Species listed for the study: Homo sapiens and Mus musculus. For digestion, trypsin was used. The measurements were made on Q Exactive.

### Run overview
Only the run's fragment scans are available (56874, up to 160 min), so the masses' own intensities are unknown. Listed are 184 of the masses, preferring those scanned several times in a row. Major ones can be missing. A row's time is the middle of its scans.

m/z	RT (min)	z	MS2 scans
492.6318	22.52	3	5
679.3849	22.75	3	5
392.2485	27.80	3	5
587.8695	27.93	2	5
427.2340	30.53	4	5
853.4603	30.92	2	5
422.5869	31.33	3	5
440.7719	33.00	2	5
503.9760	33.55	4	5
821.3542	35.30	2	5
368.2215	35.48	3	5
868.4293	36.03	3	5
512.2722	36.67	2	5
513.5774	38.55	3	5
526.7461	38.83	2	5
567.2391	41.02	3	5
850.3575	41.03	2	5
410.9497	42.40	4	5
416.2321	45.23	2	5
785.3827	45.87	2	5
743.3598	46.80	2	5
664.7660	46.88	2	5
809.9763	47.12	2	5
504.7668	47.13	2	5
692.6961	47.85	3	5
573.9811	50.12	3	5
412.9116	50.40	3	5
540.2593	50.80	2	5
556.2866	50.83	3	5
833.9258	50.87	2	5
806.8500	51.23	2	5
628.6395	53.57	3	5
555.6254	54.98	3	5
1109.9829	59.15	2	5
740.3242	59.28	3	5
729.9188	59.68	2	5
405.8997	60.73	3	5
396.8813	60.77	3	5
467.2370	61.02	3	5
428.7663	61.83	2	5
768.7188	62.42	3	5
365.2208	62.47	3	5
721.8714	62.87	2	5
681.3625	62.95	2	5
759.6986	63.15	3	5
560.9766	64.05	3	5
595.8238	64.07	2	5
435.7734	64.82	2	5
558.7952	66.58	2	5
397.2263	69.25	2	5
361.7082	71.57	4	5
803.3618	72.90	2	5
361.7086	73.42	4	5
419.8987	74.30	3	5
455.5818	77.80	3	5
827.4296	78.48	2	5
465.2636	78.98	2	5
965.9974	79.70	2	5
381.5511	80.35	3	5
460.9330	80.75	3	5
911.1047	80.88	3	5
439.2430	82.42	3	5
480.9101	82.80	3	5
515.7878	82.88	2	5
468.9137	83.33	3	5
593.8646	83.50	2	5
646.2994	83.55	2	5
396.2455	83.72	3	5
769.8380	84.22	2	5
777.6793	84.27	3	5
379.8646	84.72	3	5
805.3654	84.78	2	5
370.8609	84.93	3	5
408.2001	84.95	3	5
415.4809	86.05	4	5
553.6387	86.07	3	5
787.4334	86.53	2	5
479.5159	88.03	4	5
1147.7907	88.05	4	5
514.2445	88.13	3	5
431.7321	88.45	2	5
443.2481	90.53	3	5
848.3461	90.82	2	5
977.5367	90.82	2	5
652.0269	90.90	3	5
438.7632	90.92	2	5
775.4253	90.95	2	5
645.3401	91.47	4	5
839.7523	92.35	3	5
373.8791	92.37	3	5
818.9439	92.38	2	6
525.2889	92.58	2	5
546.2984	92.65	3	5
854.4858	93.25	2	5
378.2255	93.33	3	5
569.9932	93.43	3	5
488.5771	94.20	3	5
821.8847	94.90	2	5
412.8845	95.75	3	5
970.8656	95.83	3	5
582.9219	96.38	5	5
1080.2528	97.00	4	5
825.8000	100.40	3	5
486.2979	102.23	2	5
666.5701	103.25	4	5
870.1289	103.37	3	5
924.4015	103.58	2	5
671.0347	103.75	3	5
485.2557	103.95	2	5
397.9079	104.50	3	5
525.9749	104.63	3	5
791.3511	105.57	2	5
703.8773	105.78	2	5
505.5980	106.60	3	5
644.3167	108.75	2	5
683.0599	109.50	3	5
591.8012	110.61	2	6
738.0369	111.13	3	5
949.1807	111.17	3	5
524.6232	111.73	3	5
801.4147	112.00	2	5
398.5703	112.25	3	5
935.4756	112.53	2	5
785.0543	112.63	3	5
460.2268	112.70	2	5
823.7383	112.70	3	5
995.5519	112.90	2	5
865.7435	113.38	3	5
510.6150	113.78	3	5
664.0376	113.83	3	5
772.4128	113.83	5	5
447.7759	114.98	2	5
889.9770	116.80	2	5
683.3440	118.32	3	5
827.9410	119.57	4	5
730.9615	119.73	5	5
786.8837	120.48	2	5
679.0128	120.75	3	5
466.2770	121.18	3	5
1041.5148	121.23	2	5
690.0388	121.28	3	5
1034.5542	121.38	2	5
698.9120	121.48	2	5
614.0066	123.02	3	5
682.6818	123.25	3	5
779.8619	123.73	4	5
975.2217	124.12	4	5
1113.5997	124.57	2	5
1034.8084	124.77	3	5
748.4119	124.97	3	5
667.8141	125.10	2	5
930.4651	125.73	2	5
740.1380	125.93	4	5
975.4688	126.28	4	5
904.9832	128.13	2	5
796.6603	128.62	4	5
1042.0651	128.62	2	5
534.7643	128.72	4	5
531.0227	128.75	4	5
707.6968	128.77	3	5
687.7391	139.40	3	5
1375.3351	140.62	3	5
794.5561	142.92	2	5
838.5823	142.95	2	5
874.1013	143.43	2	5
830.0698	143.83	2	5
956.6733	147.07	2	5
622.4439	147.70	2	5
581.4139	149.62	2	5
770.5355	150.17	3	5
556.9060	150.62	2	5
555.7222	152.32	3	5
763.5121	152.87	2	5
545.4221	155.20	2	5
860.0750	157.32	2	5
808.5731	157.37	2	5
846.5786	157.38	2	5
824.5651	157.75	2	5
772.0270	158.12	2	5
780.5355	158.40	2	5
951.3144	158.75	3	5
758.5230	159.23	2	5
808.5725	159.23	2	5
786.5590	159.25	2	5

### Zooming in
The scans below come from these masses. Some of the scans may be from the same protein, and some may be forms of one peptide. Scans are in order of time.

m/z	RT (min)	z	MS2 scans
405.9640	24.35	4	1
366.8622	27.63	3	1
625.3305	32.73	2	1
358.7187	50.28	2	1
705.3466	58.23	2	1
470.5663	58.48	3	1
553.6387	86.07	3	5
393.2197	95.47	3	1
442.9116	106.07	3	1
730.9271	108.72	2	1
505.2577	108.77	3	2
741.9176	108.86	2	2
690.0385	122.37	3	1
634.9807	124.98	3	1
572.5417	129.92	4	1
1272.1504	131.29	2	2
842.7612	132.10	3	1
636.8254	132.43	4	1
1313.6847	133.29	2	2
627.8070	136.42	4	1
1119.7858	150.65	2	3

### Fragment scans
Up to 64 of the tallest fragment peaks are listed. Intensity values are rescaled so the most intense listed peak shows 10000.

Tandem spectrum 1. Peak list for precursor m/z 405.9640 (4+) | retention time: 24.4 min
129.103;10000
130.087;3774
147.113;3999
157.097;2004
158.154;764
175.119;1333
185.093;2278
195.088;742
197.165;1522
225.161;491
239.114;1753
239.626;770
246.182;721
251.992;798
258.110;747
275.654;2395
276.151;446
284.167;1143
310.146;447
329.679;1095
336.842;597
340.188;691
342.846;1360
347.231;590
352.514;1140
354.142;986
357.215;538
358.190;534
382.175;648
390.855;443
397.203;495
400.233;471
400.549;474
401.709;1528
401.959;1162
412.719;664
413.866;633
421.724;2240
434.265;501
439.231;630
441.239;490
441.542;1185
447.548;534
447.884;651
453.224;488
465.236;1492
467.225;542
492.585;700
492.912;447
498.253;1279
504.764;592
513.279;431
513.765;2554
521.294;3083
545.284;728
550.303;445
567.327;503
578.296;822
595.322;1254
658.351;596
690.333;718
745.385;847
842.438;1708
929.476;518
Proposed sequence: KIDTHPSPSHSSTVK (almost certain)
From: THO complex subunit 2 (THOC2, Q8NI27)
Fragment matches: y1-18 = 129.103; y1 = 147.113; y1-17 = 130.087; y5 = 521.294; y10^2+ = 513.765; internal PS = 185.093; y8^2+ = 421.724; internal PS-28 = 157.097; internal TH = 239.114; y8 = 842.438; precursor-17^4+ = 401.709; y9^2+ = 465.236; y10^3+ = 342.846; y14^3+ = 498.253; b5 = 595.322; precursor-17^4+ 13C = 401.959; y6^2+ = 329.679; internal DTH = 354.142; y7 = 745.385; b5-17 = 578.296; y2 = 246.182; y13^2+ = 690.333; b3-17 = 340.188; y8-18^2+ = 412.719; y6 = 658.351; y10-18^2+ = 504.764; y3 = 347.231; internal IDTH = 467.225; b3 = 357.215; y9 = 929.476; a5 = 567.327; y4 = 434.265; b2-17 = 225.161; b4-17 = 441.239

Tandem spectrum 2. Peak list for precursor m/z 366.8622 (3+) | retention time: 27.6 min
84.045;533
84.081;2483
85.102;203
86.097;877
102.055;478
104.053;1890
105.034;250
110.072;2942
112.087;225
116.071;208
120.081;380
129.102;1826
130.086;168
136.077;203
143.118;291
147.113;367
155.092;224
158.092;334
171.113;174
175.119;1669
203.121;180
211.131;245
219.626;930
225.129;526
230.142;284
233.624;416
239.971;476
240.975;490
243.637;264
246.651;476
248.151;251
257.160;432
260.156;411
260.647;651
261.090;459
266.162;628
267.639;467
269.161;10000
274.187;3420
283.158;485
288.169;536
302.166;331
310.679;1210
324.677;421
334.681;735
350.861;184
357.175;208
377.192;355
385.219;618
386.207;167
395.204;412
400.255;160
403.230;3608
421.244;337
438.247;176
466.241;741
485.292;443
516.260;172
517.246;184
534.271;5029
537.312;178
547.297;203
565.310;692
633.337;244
Proposed sequence: HKEAVMEVR (almost certain)
From: Sec1 family domain-containing protein 2 (SCFD2, Q8WU76)
Fragment matches: y4 = 534.271; y3 = 403.230; y2 = 274.187; immonium H = 110.072; immonium K-17 = 84.081; immonium M = 104.053; y1 = 175.119; b4 = 466.241; b5 = 565.310; b2 = 266.162; y3-18 = 385.219; immonium E-18 = 84.045; b5^2+ = 283.158; immonium E = 102.055; y4^2+ = 267.639; internal ME = 261.090; y2-17 = 257.160; b4^2+ = 233.624; b3 = 395.204; b3-18 = 377.192; y1-17 = 158.092; internal AV-28 = 143.118; b2-18 = 248.151; y5 = 633.337; immonium R-17 = 112.087; b5-18 = 547.297; y4-17 = 517.246; a5 = 537.312; a4 = 438.247; internal AV = 171.113; y4-18 = 516.260; y3-17 = 386.207

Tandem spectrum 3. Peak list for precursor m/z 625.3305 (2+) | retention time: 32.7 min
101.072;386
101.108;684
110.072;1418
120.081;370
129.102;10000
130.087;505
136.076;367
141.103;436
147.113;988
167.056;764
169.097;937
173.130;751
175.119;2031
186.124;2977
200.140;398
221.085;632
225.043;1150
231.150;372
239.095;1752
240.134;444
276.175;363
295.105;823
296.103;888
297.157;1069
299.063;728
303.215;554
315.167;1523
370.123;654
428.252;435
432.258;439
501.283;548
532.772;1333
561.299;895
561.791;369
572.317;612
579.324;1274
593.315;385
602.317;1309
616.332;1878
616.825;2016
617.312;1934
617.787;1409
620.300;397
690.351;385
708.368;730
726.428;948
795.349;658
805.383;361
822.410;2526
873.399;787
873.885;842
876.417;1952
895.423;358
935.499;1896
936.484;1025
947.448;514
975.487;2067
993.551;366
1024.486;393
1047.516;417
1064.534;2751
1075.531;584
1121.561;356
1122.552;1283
Proposed sequence: GKELNEFREK (almost certain)
From: Prefoldin subunit 2 (PFDN2, Q9UHV9)
Fragment matches: y1-18 = 129.102; b2 = 186.124; y8 = 1064.534; y6 = 822.410; precursor-17^2+ = 616.825; y7 = 935.499; precursor-18^2+ = 616.332; b3 = 315.167; y8^2+ = 532.772; y4 = 579.324; b3-18 = 297.157; y1 = 147.113; b2-17 = 169.097; y5 = 708.368; immonium K = 101.108; y1-17 = 130.087; y3 = 432.258; b4 = 428.252; y8-17 = 1047.516; y5-18 = 690.351; immonium F = 120.081; y6-17 = 805.383

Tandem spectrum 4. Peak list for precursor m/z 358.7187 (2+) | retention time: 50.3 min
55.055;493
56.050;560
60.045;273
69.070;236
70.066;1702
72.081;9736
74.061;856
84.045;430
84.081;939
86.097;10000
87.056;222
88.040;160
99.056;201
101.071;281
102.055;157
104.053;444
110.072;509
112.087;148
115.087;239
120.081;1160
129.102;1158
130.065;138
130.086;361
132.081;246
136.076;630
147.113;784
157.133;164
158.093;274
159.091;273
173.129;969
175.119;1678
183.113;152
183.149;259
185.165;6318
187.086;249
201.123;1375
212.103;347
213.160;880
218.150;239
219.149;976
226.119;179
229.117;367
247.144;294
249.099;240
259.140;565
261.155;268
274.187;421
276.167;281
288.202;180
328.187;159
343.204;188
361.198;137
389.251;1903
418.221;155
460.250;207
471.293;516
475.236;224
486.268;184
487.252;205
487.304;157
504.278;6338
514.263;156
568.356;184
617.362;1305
Proposed sequence: VLGKDGK (about even)
From: THO complex subunit 2 (THOC2, Q8NI27) (or a close relative), if the peptide is right
Fragment matches: immonium L/I = 86.097; immonium V = 72.081; y5 = 504.278; a2 = 185.165; y6 = 617.362; y1-18 = 129.102; immonium K-17 = 84.081; b2 = 213.160; y1 = 147.113; y1-17 = 130.086; y5-17 = 487.252; y5-18 = 486.268; immonium D = 88.040

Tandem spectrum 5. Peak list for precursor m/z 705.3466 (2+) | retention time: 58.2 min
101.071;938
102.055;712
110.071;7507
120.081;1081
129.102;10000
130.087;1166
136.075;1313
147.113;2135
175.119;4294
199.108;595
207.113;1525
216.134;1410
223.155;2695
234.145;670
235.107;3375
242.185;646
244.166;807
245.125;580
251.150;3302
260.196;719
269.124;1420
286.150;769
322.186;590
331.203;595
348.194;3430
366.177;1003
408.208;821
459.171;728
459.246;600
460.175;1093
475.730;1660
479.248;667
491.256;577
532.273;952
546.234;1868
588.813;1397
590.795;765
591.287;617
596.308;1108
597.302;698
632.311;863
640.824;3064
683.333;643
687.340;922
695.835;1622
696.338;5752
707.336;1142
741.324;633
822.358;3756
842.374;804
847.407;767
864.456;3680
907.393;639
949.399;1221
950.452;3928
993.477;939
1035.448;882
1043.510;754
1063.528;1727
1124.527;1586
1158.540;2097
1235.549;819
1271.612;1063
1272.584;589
Proposed sequence: ERMEPTYQLSR (almost certain)
From: Syntaxin-binding protein 2 (STXBP2, Q15833)
Fragment matches: precursor-18^2+ = 696.338; y1 = 175.119; y7 = 864.456; y10^2+ = 640.824; b4 = 546.234; y9 = 1124.527; b2-17 = 269.124; immonium Y = 136.075; immonium Q = 101.071; b8 = 1035.448; y10-17^2+ = 632.311; b10 = 1235.549; b2 = 286.150; a1 = 102.055; b7 = 907.393; y2-17 = 245.125

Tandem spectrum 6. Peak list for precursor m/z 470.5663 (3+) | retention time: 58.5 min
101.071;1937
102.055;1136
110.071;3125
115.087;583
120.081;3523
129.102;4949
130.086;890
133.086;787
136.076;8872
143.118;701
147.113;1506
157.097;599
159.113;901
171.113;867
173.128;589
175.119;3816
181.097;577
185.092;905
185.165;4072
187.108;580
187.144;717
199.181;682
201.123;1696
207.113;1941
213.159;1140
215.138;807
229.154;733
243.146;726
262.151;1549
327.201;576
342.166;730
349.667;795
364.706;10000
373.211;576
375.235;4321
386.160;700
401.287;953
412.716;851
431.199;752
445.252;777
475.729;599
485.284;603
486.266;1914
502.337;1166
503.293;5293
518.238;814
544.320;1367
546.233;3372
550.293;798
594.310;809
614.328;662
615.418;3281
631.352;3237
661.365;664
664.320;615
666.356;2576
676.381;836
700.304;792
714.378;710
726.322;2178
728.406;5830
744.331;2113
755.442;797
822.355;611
Proposed sequence: ERMEPTYQLSR (almost certain)
From: Syntaxin-binding protein 2 (STXBP2, Q15833)
Fragment matches: immonium Y = 136.076; y4 = 503.293; y3 = 375.235; y1 = 175.119; b4 = 546.233; y5 = 666.356; b6-18 = 726.322; b6 = 744.331; immonium Q = 101.071; y4-17 = 486.266; y2 = 262.151; a1 = 102.055; a4 = 518.238; y4-18^2+ = 243.146; y4-18 = 485.284
Likely also present: LVPSVNGVR (2+), giving b2 = 213.159; y4 = 445.252; y5 = 544.320; y6 = 631.352; y7 = 728.406

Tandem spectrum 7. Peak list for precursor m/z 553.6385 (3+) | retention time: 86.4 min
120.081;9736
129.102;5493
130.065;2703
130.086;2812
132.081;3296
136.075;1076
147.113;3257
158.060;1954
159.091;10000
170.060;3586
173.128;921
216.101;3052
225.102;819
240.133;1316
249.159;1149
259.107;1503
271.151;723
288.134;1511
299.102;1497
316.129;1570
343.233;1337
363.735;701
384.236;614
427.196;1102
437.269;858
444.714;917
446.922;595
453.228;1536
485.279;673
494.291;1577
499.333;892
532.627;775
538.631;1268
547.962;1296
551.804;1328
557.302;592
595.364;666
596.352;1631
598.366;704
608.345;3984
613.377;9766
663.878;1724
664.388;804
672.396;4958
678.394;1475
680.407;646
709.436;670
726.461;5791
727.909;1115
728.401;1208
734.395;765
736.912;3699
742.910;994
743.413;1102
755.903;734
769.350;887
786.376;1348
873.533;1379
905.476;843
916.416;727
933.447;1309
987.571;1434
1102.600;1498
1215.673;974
Proposed sequence: WEKLDNFINRPVK (almost certain)
From: Bifunctional ligase/repressor BirA (birA, P06709, Escherichia coli), a common contaminant
Fragment matches: immonium W = 159.091; y5 = 613.377; immonium F = 120.081; y6 = 726.461; y1-18 = 129.102; y11^2+ = 672.396; y10^2+ = 608.345; y12^2+ = 736.912; y1 = 147.113; y1-17 = 130.086; y11-17^2+ = 663.878; y5-17 = 596.352; y8^2+ = 494.291; b2 = 316.129; a2 = 288.134; y9 = 1102.600; y8 = 987.571; y7 = 873.533; b6 = 786.376; y3 = 343.233; y9^2+ = 551.804; b7 = 933.447; precursor-17^3+ = 547.962; y12-17^2+ = 728.401; y12-18^2+ = 727.909; b3-17 = 427.196; y10 = 1215.673; y4 = 499.333; b6-17 = 769.350; y7^2+ = 437.269; b7-17 = 916.416; internal NR = 271.151; y6^2+ = 363.735; y6-17 = 709.436; internal INR = 384.236; b4 = 557.302

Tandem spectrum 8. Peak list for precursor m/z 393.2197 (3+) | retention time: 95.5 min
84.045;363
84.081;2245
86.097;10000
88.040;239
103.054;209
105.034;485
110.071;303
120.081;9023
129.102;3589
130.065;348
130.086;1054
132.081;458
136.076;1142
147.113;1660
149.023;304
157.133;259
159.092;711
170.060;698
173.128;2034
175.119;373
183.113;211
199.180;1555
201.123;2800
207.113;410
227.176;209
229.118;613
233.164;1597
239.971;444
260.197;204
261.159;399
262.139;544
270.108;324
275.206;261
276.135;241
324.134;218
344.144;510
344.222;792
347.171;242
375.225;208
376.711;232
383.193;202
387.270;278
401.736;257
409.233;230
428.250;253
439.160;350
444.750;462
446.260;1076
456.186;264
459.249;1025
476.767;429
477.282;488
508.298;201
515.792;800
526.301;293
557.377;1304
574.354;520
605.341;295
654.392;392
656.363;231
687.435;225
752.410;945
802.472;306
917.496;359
Proposed sequence: FLDDLKALDK (almost certain)
From: Syntaxin-binding protein 2 (STXBP2, Q15833)
Fragment matches: immonium L/I = 86.097; immonium F = 120.081; y1-18 = 129.102; internal LD-28 = 201.123; immonium K-17 = 84.081; y1 = 147.113; a2 = 233.164; y4 = 446.260; y1-17 = 130.086; y8^2+ = 459.249; y9^2+ = 515.792; y6^2+ = 344.222; internal LD = 229.118; y2 = 262.139; y5 = 574.354; internal LDD = 344.144; b2 = 261.159; y8 = 917.496; y7 = 802.472; y7^2+ = 401.736; y4-18 = 428.250; immonium D = 88.040; y6 = 687.435; y3 = 375.225

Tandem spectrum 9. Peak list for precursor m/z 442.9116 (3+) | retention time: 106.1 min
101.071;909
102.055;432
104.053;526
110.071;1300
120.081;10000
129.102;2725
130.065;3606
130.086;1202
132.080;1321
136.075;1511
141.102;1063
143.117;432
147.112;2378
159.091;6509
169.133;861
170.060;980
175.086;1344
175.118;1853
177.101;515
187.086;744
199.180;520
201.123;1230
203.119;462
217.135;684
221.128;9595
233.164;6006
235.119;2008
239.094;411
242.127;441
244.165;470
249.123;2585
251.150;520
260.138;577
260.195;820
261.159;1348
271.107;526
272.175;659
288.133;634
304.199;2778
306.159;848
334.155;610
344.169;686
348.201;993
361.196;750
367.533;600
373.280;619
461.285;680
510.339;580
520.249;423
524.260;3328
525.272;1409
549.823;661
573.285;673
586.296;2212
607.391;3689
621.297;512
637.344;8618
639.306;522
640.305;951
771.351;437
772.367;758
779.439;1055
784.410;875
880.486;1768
Proposed sequence: LFWTGDPHLIK (almost certain)
From: NBAS subunit of NRZ tethering complex (NBAS, A2RRP1)
Fragment matches: immonium F = 120.081; immonium W = 159.091; a2 = 233.164; y5 = 607.391; y5^2+ = 304.199; y1-18 = 129.102; y1 = 147.112; y8 = 880.486; b2 = 261.159; immonium H = 110.071; y1-17 = 130.086; y7 = 779.439; internal PHL = 348.201; y2 = 260.195; internal PHLI = 461.285; y3 = 373.280; y4 = 510.339

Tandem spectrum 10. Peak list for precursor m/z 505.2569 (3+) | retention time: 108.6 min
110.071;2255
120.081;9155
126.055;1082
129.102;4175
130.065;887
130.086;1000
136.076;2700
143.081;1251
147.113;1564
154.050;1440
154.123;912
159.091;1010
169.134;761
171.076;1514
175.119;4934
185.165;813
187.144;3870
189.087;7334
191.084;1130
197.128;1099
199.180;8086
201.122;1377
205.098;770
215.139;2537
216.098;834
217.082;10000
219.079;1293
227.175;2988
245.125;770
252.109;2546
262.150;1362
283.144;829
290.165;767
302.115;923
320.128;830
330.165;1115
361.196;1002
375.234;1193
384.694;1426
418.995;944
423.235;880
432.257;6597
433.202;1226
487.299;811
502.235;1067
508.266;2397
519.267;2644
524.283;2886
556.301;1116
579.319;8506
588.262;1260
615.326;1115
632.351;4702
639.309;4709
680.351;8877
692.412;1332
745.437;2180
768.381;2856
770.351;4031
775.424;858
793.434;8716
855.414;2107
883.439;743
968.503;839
Proposed sequence: LIIGDKEIFGISR with an iron(III) ion in place of three protons (+52.911 Da) (unlocalised) (highly likely)
From: Bifunctional ligase/repressor BirA (birA, P06709, Escherichia coli), a common contaminant
Fragment matches: immonium F = 120.081; y5 = 579.319; a2 = 199.180; y4 = 432.257; y1 = 175.119; b2 = 227.175; y2 = 262.150; y6 = 692.412; y3 = 375.234; y2-17 = 245.125; y5^2+ = 290.165

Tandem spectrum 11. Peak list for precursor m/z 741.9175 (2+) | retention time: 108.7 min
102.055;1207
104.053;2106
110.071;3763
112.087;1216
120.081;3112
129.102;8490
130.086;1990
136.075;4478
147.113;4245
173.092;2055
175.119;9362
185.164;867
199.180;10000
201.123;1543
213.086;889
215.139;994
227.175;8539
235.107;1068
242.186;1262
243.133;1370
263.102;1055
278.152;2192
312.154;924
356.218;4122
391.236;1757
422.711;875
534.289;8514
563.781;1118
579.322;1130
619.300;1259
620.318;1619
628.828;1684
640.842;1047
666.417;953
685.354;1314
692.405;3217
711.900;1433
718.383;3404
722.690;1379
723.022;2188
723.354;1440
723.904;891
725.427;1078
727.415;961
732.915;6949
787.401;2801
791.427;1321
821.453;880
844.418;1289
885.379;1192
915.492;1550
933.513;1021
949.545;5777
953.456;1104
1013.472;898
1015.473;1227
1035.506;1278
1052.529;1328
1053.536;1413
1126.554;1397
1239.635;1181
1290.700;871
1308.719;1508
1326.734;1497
Relative to scan 10, the neutral mass is about 30.93 Da lighter. Shared peaks include scan 10's b2, y1, y5 and y6.
Proposed sequence: LIIGDKEIFGISR with a sodium ion in place of a proton (+21.982 Da); the site is not settled (highly likely)
From: Bifunctional ligase/repressor BirA (birA, P06709, Escherichia coli), a common contaminant
Fragment matches: a2 = 199.180; y1 = 175.119; b2 = 227.175; b5 = 534.289; precursor-18^2+ = 732.915; y8 = 949.545; y6 = 692.405; immonium F = 120.081; y11^2+ = 628.828; y11-17^2+ = 620.318; internal IS = 201.123; b12 = 1308.719; y10-17 = 1126.554; internal EI = 243.133; b7 = 791.427; immonium R-17 = 112.087; immonium E = 102.055; y11-17 = 1239.635; y5 = 579.322; y10-17^2+ = 563.781; internal EI-28 = 215.139; y7 = 821.453; b12-18 = 1290.700

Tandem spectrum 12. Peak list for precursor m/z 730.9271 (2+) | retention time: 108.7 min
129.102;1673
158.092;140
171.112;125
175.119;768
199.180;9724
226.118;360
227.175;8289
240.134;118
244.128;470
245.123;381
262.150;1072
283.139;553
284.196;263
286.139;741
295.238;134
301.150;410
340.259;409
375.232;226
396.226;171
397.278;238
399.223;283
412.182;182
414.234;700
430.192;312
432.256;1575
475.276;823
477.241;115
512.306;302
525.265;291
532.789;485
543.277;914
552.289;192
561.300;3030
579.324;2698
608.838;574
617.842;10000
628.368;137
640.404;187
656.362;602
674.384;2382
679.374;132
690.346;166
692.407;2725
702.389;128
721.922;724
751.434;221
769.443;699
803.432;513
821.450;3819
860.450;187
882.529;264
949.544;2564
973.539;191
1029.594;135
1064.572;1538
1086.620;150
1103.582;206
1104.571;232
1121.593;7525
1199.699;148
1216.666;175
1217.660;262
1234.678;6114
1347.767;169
Compared with scan 11, this peptide measures about 21.98 Da lighter. Shared peaks include scan 11's b2, y1, y5, y6, y7 and y8. Shifted by that mass, divided by the ion's charge: that scan's b5 to 512.306, b7 to 769.443, y11^2+ to 617.842.
Proposed sequence: LIIGDKEIFGISR (almost certain)
From: Bifunctional ligase/repressor BirA (birA, P06709, Escherichia coli), a common contaminant
Fragment matches: y11^2+ = 617.842; a2 = 199.180; b2 = 227.175; y10 = 1121.593; y11 = 1234.678; y7 = 821.450; y10^2+ = 561.300; y6 = 692.407; y5 = 579.324; y8 = 949.544; y12^2+ = 674.384; y4 = 432.256; y9 = 1064.572; y2 = 262.150; y8^2+ = 475.276; y1 = 175.119; internal IGD = 286.139; precursor-18^2+ = 721.922; internal IGDK = 414.234; b7 = 769.443; y11-18^2+ = 608.838; y7-18 = 803.432; y9^2+ = 532.789; internal DK = 244.128; internal GDK = 301.150; b3 = 340.259; y2-17 = 245.123; internal GDKE = 430.192; b5 = 512.306; internal IIGD = 399.223; b8 = 882.529; internal IIG = 284.196; y11-17 = 1217.660; b4 = 397.278; y10-17 = 1104.571; y3 = 375.232; b7-18 = 751.434; y10-18 = 1103.582; y10-18^2+ = 552.289; b6 = 640.404; y11-18 = 1216.666; y12 = 1347.767; b10 = 1086.620; b11 = 1199.699; y1-17 = 158.092; b9 = 1029.594; internal IG = 171.112

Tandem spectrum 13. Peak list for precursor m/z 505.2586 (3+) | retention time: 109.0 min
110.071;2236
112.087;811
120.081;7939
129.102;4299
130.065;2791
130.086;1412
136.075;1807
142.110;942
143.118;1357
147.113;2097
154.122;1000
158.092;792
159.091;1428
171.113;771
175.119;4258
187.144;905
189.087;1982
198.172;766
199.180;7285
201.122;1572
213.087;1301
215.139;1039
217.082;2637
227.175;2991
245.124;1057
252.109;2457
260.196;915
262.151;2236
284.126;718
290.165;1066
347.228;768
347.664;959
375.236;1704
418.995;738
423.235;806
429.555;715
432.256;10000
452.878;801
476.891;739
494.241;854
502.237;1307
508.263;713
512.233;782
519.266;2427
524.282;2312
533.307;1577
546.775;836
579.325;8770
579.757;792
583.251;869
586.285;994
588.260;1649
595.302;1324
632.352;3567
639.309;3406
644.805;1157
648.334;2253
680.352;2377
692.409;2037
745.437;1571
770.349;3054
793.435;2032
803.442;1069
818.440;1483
Same precursor as scan 10 and at about the same time. Recurring here: that scan's b2, y1, y2, y3, y4, y5, y5^2+ and y6.
Proposed sequence: LIIGDKEIFGISR with an iron(III) ion in place of three protons (+52.911 Da) (unlocalised) (highly likely)
From: Bifunctional ligase/repressor BirA (birA, P06709, Escherichia coli), a common contaminant
Fragment matches: y4 = 432.256; y5 = 579.325; immonium F = 120.081; a2 = 199.180; y1 = 175.119; b2 = 227.175; y2 = 262.151; y6 = 692.409; y3 = 375.236; y7-18 = 803.442; y5^2+ = 290.165; y2-17 = 245.124; immonium R-17 = 112.087; y1-17 = 158.092

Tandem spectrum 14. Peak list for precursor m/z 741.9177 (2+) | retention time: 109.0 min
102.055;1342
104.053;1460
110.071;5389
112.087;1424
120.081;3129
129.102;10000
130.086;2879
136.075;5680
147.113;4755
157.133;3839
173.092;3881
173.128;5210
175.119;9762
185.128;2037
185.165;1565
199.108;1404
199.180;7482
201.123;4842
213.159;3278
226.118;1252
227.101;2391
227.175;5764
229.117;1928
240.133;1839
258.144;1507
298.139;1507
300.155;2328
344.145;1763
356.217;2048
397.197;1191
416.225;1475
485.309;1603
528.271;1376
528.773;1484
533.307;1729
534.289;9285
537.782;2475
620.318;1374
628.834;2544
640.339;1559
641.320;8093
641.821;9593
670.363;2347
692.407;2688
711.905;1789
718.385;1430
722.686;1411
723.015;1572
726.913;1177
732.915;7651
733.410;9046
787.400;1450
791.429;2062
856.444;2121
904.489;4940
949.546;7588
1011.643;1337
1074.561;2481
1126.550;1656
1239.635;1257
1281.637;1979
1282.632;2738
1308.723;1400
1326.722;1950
Proposed sequence: LIIGDKEIFGISR, carrying a sodium ion in place of a proton (+21.982 Da) at an undetermined site (less likely)
From: Bifunctional ligase/repressor BirA (birA, P06709, Escherichia coli), a common contaminant, if the peptide is right
Fragment matches: y1 = 175.119; b5 = 534.289; precursor-17^2+ = 733.410; precursor-18^2+ = 732.915; y8 = 949.546; a2 = 199.180; b2 = 227.175; immonium F = 120.081; y6 = 692.407; y11^2+ = 628.834; b7 = 791.429; internal GIS-18 = 240.133; y10-17 = 1126.550; internal GIS = 258.144; immonium R-17 = 112.087; b12 = 1308.723; y11-17^2+ = 620.318; immonium E = 102.055; y11-17 = 1239.635

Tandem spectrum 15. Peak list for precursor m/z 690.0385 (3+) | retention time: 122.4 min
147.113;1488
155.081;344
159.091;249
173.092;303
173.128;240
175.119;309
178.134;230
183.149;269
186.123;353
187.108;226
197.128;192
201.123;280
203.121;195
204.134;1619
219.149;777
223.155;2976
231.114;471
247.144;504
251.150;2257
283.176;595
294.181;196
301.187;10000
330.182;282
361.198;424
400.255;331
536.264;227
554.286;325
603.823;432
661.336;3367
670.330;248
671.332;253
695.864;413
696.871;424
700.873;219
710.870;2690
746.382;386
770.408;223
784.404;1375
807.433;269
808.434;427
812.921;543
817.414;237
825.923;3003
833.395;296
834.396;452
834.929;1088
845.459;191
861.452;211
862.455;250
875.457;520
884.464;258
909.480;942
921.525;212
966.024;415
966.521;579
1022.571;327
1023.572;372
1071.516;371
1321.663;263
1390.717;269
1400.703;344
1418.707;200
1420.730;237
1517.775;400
Proposed sequence: HIQTLRDWGVDVFTVPGK (almost certain)
From: Bifunctional ligase/repressor BirA (birA, P06709, Escherichia coli), a common contaminant
Fragment matches: y3 = 301.187; b11^2+ = 661.336; b14-18^2+ = 825.923; a2 = 223.155; b12^2+ = 710.870; b2 = 251.150; y2 = 204.134; y1 = 147.113; b13^2+ = 784.404; b14^2+ = 834.929; y16^2+ = 909.480; internal VF-28 = 219.149; y3-18 = 283.176; y17^2+ 13C = 966.521; b15-18^2+ = 875.457; internal VF = 247.144; b10^2+ = 603.823; b3-18 = 361.198; y17^2+ = 966.024; y2-18 = 186.123; internal PG = 155.081; y4 = 400.255; b9^2+ = 554.286; internal TV = 201.123; b11 = 1321.663; b15^2+ = 884.464; immonium W = 159.091; internal TV-28 = 173.128; b12 = 1420.730; y2-17 = 187.108; internal VP = 197.128; y15^2+ = 845.459

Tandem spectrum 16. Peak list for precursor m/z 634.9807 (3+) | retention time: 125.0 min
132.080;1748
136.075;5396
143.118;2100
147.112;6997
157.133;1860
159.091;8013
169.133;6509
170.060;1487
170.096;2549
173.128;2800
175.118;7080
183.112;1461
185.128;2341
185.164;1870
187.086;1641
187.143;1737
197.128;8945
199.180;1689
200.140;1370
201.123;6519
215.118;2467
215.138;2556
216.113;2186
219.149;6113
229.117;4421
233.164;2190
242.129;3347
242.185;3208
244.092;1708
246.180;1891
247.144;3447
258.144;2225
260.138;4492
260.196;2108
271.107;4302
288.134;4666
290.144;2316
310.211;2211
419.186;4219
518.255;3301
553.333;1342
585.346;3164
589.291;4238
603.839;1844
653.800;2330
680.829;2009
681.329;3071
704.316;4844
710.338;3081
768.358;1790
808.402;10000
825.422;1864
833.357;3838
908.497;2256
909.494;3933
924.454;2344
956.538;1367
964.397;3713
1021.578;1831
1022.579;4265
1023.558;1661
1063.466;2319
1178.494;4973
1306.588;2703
Proposed sequence: WTPVIKDVMEDAVEDR (almost certain)
From: Syntaxin-binding protein 2 (STXBP2, Q15833)
Fragment matches: y14^2+ = 808.402; immonium W = 159.091; y1 = 175.118; y10 = 1178.494; y6 = 704.316; b2 = 288.134; a2 = 260.138; y5 = 589.291; y3 = 419.186; y7 = 833.357; y8 = 964.397; y4 = 518.255; y12^2+ = 710.338; y11 = 1306.588; y11^2+ = 653.800; y9 = 1063.466; y2 = 290.144; internal PVI = 310.211; internal PVIKD = 553.333

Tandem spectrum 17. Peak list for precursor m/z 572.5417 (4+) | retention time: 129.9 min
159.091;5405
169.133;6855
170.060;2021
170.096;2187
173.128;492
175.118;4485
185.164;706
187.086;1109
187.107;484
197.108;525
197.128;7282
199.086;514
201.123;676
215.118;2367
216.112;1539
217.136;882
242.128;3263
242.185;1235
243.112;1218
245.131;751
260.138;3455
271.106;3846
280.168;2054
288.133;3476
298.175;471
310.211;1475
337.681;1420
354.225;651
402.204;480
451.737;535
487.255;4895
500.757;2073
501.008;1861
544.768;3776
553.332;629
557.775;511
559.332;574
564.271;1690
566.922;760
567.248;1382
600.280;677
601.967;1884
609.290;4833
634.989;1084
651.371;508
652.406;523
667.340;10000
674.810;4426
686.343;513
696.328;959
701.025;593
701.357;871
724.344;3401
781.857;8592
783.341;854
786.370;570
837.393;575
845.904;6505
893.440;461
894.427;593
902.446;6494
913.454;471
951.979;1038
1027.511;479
Against scan 16, the neutral mass is about 384.22 Da heavier. Shared peaks include that scan's b2 and y1. Shifted by that mass, divided by the ion's charge: scan 16's y11^2+ to 845.904 (y14^2+ here), y12^2+ to 902.446 (y15^2+ here).
Proposed sequence: WTPVIKDVMEDAVEDRLDR (almost certain)
From: Syntaxin-binding protein 2 (STXBP2, Q15833)
Fragment matches: y17^3+ = 667.340; y13^2+ = 781.857; internal PV = 197.128; internal PV-28 = 169.133; y14^2+ = 845.904; y15^2+ = 902.446; immonium W = 159.091; y8^2+ = 487.255; y10^2+ = 609.290; y1 = 175.118; y11^2+ = 674.810; y9^2+ = 544.768; b2 = 288.133; a2 = 260.138; y12^2+ = 724.344; y17^4+ = 500.757; y4^2+ = 280.168; y15^3+ = 601.967; y17^4+ 13C = 501.008; y14^3+ = 564.271; internal PVI = 310.211; y5^2+ = 337.681; internal IK = 242.185; y16^3+ = 634.989; y16^2+ = 951.979; y18^3+ 13C = 701.357; y10-18^2+ = 600.280; internal PVIKD = 553.332; y18^3+ = 701.025; y14-17^2+ = 837.393; y4 = 559.332; y6-17 = 786.370; y7^2+ = 451.737; y6^2+ = 402.204; internal TPV = 298.175; y15-18^2+ = 893.440

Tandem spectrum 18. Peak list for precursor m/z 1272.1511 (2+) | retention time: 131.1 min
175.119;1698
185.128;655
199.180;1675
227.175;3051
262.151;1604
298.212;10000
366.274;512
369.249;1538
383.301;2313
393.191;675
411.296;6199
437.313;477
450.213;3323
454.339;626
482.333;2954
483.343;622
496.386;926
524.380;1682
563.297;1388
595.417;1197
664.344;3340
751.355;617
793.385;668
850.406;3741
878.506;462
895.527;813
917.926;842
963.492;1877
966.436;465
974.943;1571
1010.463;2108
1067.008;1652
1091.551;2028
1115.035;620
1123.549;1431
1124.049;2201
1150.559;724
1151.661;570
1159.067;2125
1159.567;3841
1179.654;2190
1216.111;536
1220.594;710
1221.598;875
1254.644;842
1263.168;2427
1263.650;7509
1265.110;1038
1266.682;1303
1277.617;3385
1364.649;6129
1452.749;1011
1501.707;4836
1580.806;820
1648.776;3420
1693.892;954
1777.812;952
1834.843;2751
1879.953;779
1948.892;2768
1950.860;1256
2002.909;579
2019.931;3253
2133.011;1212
Proposed sequence: LIALLANGEFHSGEQLGETLGMSR (almost certain)
From: Bifunctional ligase/repressor BirA (birA, P06709, Escherichia coli), a common contaminant
Fragment matches: b3 = 298.212; b4 = 411.296; y13 = 1364.649; y14 = 1501.707; y22^2+ 13C = 1159.567; y8 = 850.406; y15 = 1648.776; y12 = 1277.617; y6 = 664.344; y4 = 450.213; y19 = 2019.931; b2 = 227.175; y18 = 1948.892; y17 = 1834.843; a4 = 383.301; y21^2+ 13C = 1124.049; b11 = 1179.654; y22^2+ = 1159.067; y19^2+ = 1010.463; y10 = 1091.551; y9 = 963.492; y1 = 175.119; b5 = 524.380; a2 = 199.180; y20^2+ = 1067.008; y2 = 262.151; y18^2+ = 974.943; internal ALLA = 369.249; y21^2+ = 1123.549; y5 = 563.297; b12 = 1266.682; y20 = 2133.011; b6 = 595.417; b14 = 1452.749; b16 = 1693.892; y16 = 1777.812; a5 = 496.386; y11 13C = 1221.598; y17^2+ = 917.926; b15 = 1580.806; b9 = 895.527; b18 = 1879.953; y22-17^2+ = 1150.559; y11 = 1220.594; y3 = 393.191; y7 = 793.385; internal IA = 185.128; y21-17^2+ = 1115.035; y14^2+ = 751.355; y19-17 = 2002.909; a11 = 1151.661; y18-17^2+ = 966.436; b9-17 = 878.506

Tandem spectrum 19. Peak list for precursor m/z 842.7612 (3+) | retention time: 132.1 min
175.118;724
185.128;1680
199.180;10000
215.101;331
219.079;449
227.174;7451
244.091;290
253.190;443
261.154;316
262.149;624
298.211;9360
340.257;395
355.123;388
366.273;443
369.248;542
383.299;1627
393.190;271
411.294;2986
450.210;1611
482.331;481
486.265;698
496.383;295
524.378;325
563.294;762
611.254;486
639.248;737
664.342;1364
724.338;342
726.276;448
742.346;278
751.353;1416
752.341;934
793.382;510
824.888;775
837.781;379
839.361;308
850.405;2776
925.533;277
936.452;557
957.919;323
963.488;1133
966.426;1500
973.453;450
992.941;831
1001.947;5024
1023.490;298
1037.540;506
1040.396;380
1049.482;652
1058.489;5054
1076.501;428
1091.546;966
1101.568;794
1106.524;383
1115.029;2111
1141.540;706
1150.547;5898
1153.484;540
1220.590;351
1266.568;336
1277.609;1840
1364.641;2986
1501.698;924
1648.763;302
Against scan 18, this peptide measures about 17.03 Da lighter. The peaks in common include scan 18's y9, y10, y11, y12, y13, y14, y14^2+ and y15. Shifted by that mass, divided by the ion's charge: that scan's y18^2+ to 966.426, y19^2+ to 1001.947, y20^2+ to 1058.489, y21^2+ to 1115.029, y22^2+ to 1150.547.
Proposed sequence: LIALLAN[Ammonia-loss]GEFHSGEQLGETLGMSR (more likely than not)
From: Bifunctional ligase/repressor BirA (birA, P06709, Escherichia coli), a common contaminant, if the peptide is right
Fragment matches: a2 = 199.180; b3 = 298.211; b2 = 227.174; y22^2+ = 1150.547; y20^2+ = 1058.489; y19^2+ = 1001.947; b4 = 411.294; y13 = 1364.641; y8 = 850.405; y21^2+ = 1115.029; y12 = 1277.609; internal IA = 185.128; a4 = 383.299; y4 = 450.210; y18^2+ = 966.426; y14^2+ = 751.353; y6 = 664.342; y9 = 963.488; y10 = 1091.546; y14 = 1501.698; y19-18^2+ = 992.941; y15^2+ = 824.888; y5 = 563.294; y1 = 175.118; y22-18^2+ = 1141.540; y20-18^2+ = 1049.482; y2 = 262.149; internal ALLA = 369.248; y7 = 793.382; internal MS = 219.079; internal AN[Ammonia-loss]GE = 355.123; y21-17^2+ = 1106.524; y11 = 1220.590; b5 = 524.378; y18-17^2+ = 957.919; y15 = 1648.763; a5 = 496.383; y14-18^2+ = 742.346; y3 = 393.190

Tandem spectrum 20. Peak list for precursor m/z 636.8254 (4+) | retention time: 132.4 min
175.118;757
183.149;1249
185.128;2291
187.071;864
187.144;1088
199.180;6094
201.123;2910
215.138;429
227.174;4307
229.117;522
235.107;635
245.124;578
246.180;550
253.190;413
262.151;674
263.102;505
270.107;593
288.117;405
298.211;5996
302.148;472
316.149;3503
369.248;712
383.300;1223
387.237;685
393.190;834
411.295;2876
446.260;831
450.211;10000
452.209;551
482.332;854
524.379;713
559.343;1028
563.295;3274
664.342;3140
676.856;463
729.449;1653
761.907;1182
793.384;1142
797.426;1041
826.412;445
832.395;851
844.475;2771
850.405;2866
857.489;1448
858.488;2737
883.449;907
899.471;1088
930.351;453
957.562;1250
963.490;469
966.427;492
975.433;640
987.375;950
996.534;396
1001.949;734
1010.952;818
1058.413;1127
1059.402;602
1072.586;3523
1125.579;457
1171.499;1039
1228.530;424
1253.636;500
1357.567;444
Relative to scan 18, the neutral mass is about 0.98 Da heavier. The peaks in common include scan 18's y2, y3, y4, y5, y6, y7, y8 and y9. Shifted by that mass, divided by the ion's charge: scan 18's y18^2+ to 975.433, y19^2+ to 1010.952.
Proposed sequence: LIALLAN[Deamidated]GEFHSGEQLGETLGMSR (highly likely)
From: Bifunctional ligase/repressor BirA (birA, P06709, Escherichia coli), a common contaminant
Fragment matches: y4 = 450.211; a2 = 199.180; b3 = 298.211; b2 = 227.174; y5 = 563.295; y6 = 664.342; b4 = 411.295; y8 = 850.405; internal IA = 185.128; a4 = 383.300; y7 = 793.384; internal TL-28 = 187.144; internal AN[Deamidated] = 187.071; y8-18 = 832.395; y3 = 393.190; y19^2+ = 1010.952; y1 = 175.118; y19-18^2+ = 1001.949; b5 = 524.379; internal ALLA = 369.248; y2 = 262.151; y18^2+ = 975.433; internal GET-18 = 270.107; y2-17 = 245.124; y18-18^2+ = 966.427; y9 = 963.490; internal TL = 215.138; internal GET = 288.117

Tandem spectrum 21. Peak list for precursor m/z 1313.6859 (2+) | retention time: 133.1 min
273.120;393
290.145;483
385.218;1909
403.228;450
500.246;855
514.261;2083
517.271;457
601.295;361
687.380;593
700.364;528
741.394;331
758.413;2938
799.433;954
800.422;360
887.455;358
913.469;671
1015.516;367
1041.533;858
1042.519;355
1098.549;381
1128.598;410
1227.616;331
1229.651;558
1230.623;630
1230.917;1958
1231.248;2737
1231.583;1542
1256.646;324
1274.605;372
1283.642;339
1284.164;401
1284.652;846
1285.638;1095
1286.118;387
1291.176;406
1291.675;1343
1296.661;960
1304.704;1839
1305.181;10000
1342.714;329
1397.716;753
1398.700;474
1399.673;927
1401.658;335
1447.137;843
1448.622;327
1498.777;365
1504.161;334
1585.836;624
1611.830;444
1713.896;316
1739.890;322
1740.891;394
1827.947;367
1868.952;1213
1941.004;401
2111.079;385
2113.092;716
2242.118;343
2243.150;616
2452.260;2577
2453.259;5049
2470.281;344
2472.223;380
Proposed sequence: RVEESVVNQGWITLQEAGINLDR (almost certain)
From: Bifunctional ligase/repressor BirA (birA, P06709, Escherichia coli), a common contaminant
Fragment matches: precursor-17^2+ = 1305.181; y22-17 = 2453.259; y7 = 758.413; b22 = 2452.260; b4 = 514.261; b3 = 385.218; b16 = 1868.952; b7 = 799.433; b9 = 1041.533; y4-17 = 500.246; b11 = 1284.652; b12 = 1397.716; y19 = 2113.092; b8 = 913.469; y14 = 1585.836; y6 = 687.380; y11 = 1229.651; b6 = 700.364; y2 = 290.145; y4 = 517.271; y3 = 403.228; b14 = 1611.830; y10 = 1128.598; b15 13C = 1740.891; y2-17 = 273.120; b10 = 1098.549; y16 = 1827.947; y9 = 1015.516; b13 = 1498.777; b5 = 601.295; y8 = 887.455; y22 = 2470.281; y20 = 2242.118; y7-17 = 741.394; y12 = 1342.714; b15 = 1739.890; y15 = 1713.896

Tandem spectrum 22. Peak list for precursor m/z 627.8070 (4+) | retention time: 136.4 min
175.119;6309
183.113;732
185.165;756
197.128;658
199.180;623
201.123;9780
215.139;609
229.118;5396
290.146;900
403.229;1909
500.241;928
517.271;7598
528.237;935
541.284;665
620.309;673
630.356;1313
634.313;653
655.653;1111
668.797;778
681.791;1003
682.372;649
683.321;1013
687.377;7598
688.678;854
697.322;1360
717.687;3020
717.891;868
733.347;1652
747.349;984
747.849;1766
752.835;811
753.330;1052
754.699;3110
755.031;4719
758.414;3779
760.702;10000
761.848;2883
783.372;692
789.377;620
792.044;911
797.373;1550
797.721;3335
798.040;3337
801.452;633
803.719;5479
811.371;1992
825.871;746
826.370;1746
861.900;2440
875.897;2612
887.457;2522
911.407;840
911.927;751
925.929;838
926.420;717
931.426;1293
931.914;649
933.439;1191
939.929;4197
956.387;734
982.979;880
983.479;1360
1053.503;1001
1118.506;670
Relative to scan 21, this peptide measures about 118.16 Da lighter. Shared peaks include that scan's y2, y3, y4, y6 and y7.
Proposed sequence: VEESVVNQGWITLQEAGINLDR + a calcium ion in place of two protons (+37.947 Da) (site open) (highly likely)
From: Bifunctional ligase/repressor BirA (birA, P06709, Escherichia coli), a common contaminant
Fragment matches: a2 = 201.123; y4 = 517.271; y6 = 687.377; y1 = 175.119; b2 = 229.118; y7 = 758.414; y3 = 403.229; y17^2+ 13C = 983.479; y5 = 630.356; y16^2+ = 933.439; y4-17 = 500.241; y2 = 290.146; y17^2+ = 982.979

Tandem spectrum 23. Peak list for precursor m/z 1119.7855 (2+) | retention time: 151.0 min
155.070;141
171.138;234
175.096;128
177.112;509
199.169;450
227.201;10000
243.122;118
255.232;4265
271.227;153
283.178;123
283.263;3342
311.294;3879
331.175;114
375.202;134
Proposed sequence: unassigned

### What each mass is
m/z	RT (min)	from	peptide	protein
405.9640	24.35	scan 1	KIDTHPSPSHSSTVK	THOC2
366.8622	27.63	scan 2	HKEAVMEVR	SCFD2
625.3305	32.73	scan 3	GKELNEFREK	PFDN2
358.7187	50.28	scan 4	VLGKDGK (uncertain)	THOC2 (or a close relative), if the peptide is right
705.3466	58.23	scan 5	ERMEPTYQLSR	STXBP2
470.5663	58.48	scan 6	ERMEPTYQLSR	STXBP2
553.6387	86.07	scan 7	WEKLDNFINRPVK	birA of Escherichia coli, a contaminant
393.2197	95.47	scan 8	FLDDLKALDK	STXBP2
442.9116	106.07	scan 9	LFWTGDPHLIK	NBAS
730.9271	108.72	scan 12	LIIGDKEIFGISR	birA of Escherichia coli, a contaminant
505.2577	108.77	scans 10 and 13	LIIGDKEIFGISR with an iron(III) ion in place of three protons (+52.911 Da) (unlocalised)	birA of Escherichia coli, a contaminant
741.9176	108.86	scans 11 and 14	LIIGDKEIFGISR with a sodium ion in place of a proton (+21.982 Da) (unlocalised)	birA of Escherichia coli, a contaminant
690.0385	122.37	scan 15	HIQTLRDWGVDVFTVPGK	birA of Escherichia coli, a contaminant
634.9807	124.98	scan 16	WTPVIKDVMEDAVEDR	STXBP2
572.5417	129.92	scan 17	WTPVIKDVMEDAVEDRLDR	STXBP2
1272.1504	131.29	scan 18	LIALLANGEFHSGEQLGETLGMSR	birA of Escherichia coli, a contaminant
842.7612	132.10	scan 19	LIALLAN[Ammonia-loss]GEFHSGEQLGETLGMSR (uncertain)	birA of Escherichia coli, a contaminant, if the peptide is right
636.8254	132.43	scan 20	LIALLAN[Deamidated]GEFHSGEQLGETLGMSR	birA of Escherichia coli, a contaminant
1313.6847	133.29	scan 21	RVEESVVNQGWITLQEAGINLDR	birA of Escherichia coli, a contaminant
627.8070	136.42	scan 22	VEESVVNQGWITLQEAGINLDR plus a calcium ion in place of two protons (+37.947 Da), site not determined	birA of Escherichia coli, a contaminant
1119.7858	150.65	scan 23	unknown	-

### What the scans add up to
- Scans 5, 6, 8, 16 and 17: 4 peptides of Syntaxin-binding protein 2 (STXBP2, Q15833). These scans cover residues 464-493 and 576-585 of its 593 residues.
- Scans 7, 10, 11, 12, 13, 15, 18, 20, 21 and 22: 6 peptides of Bifunctional ligase/repressor BirA (birA, P06709, Escherichia coli), a common contaminant. These scans cover residues 10-33, 39-56, 213-235 and 265-290 of its 321 residues. Scans 14 and 19 may belong here too.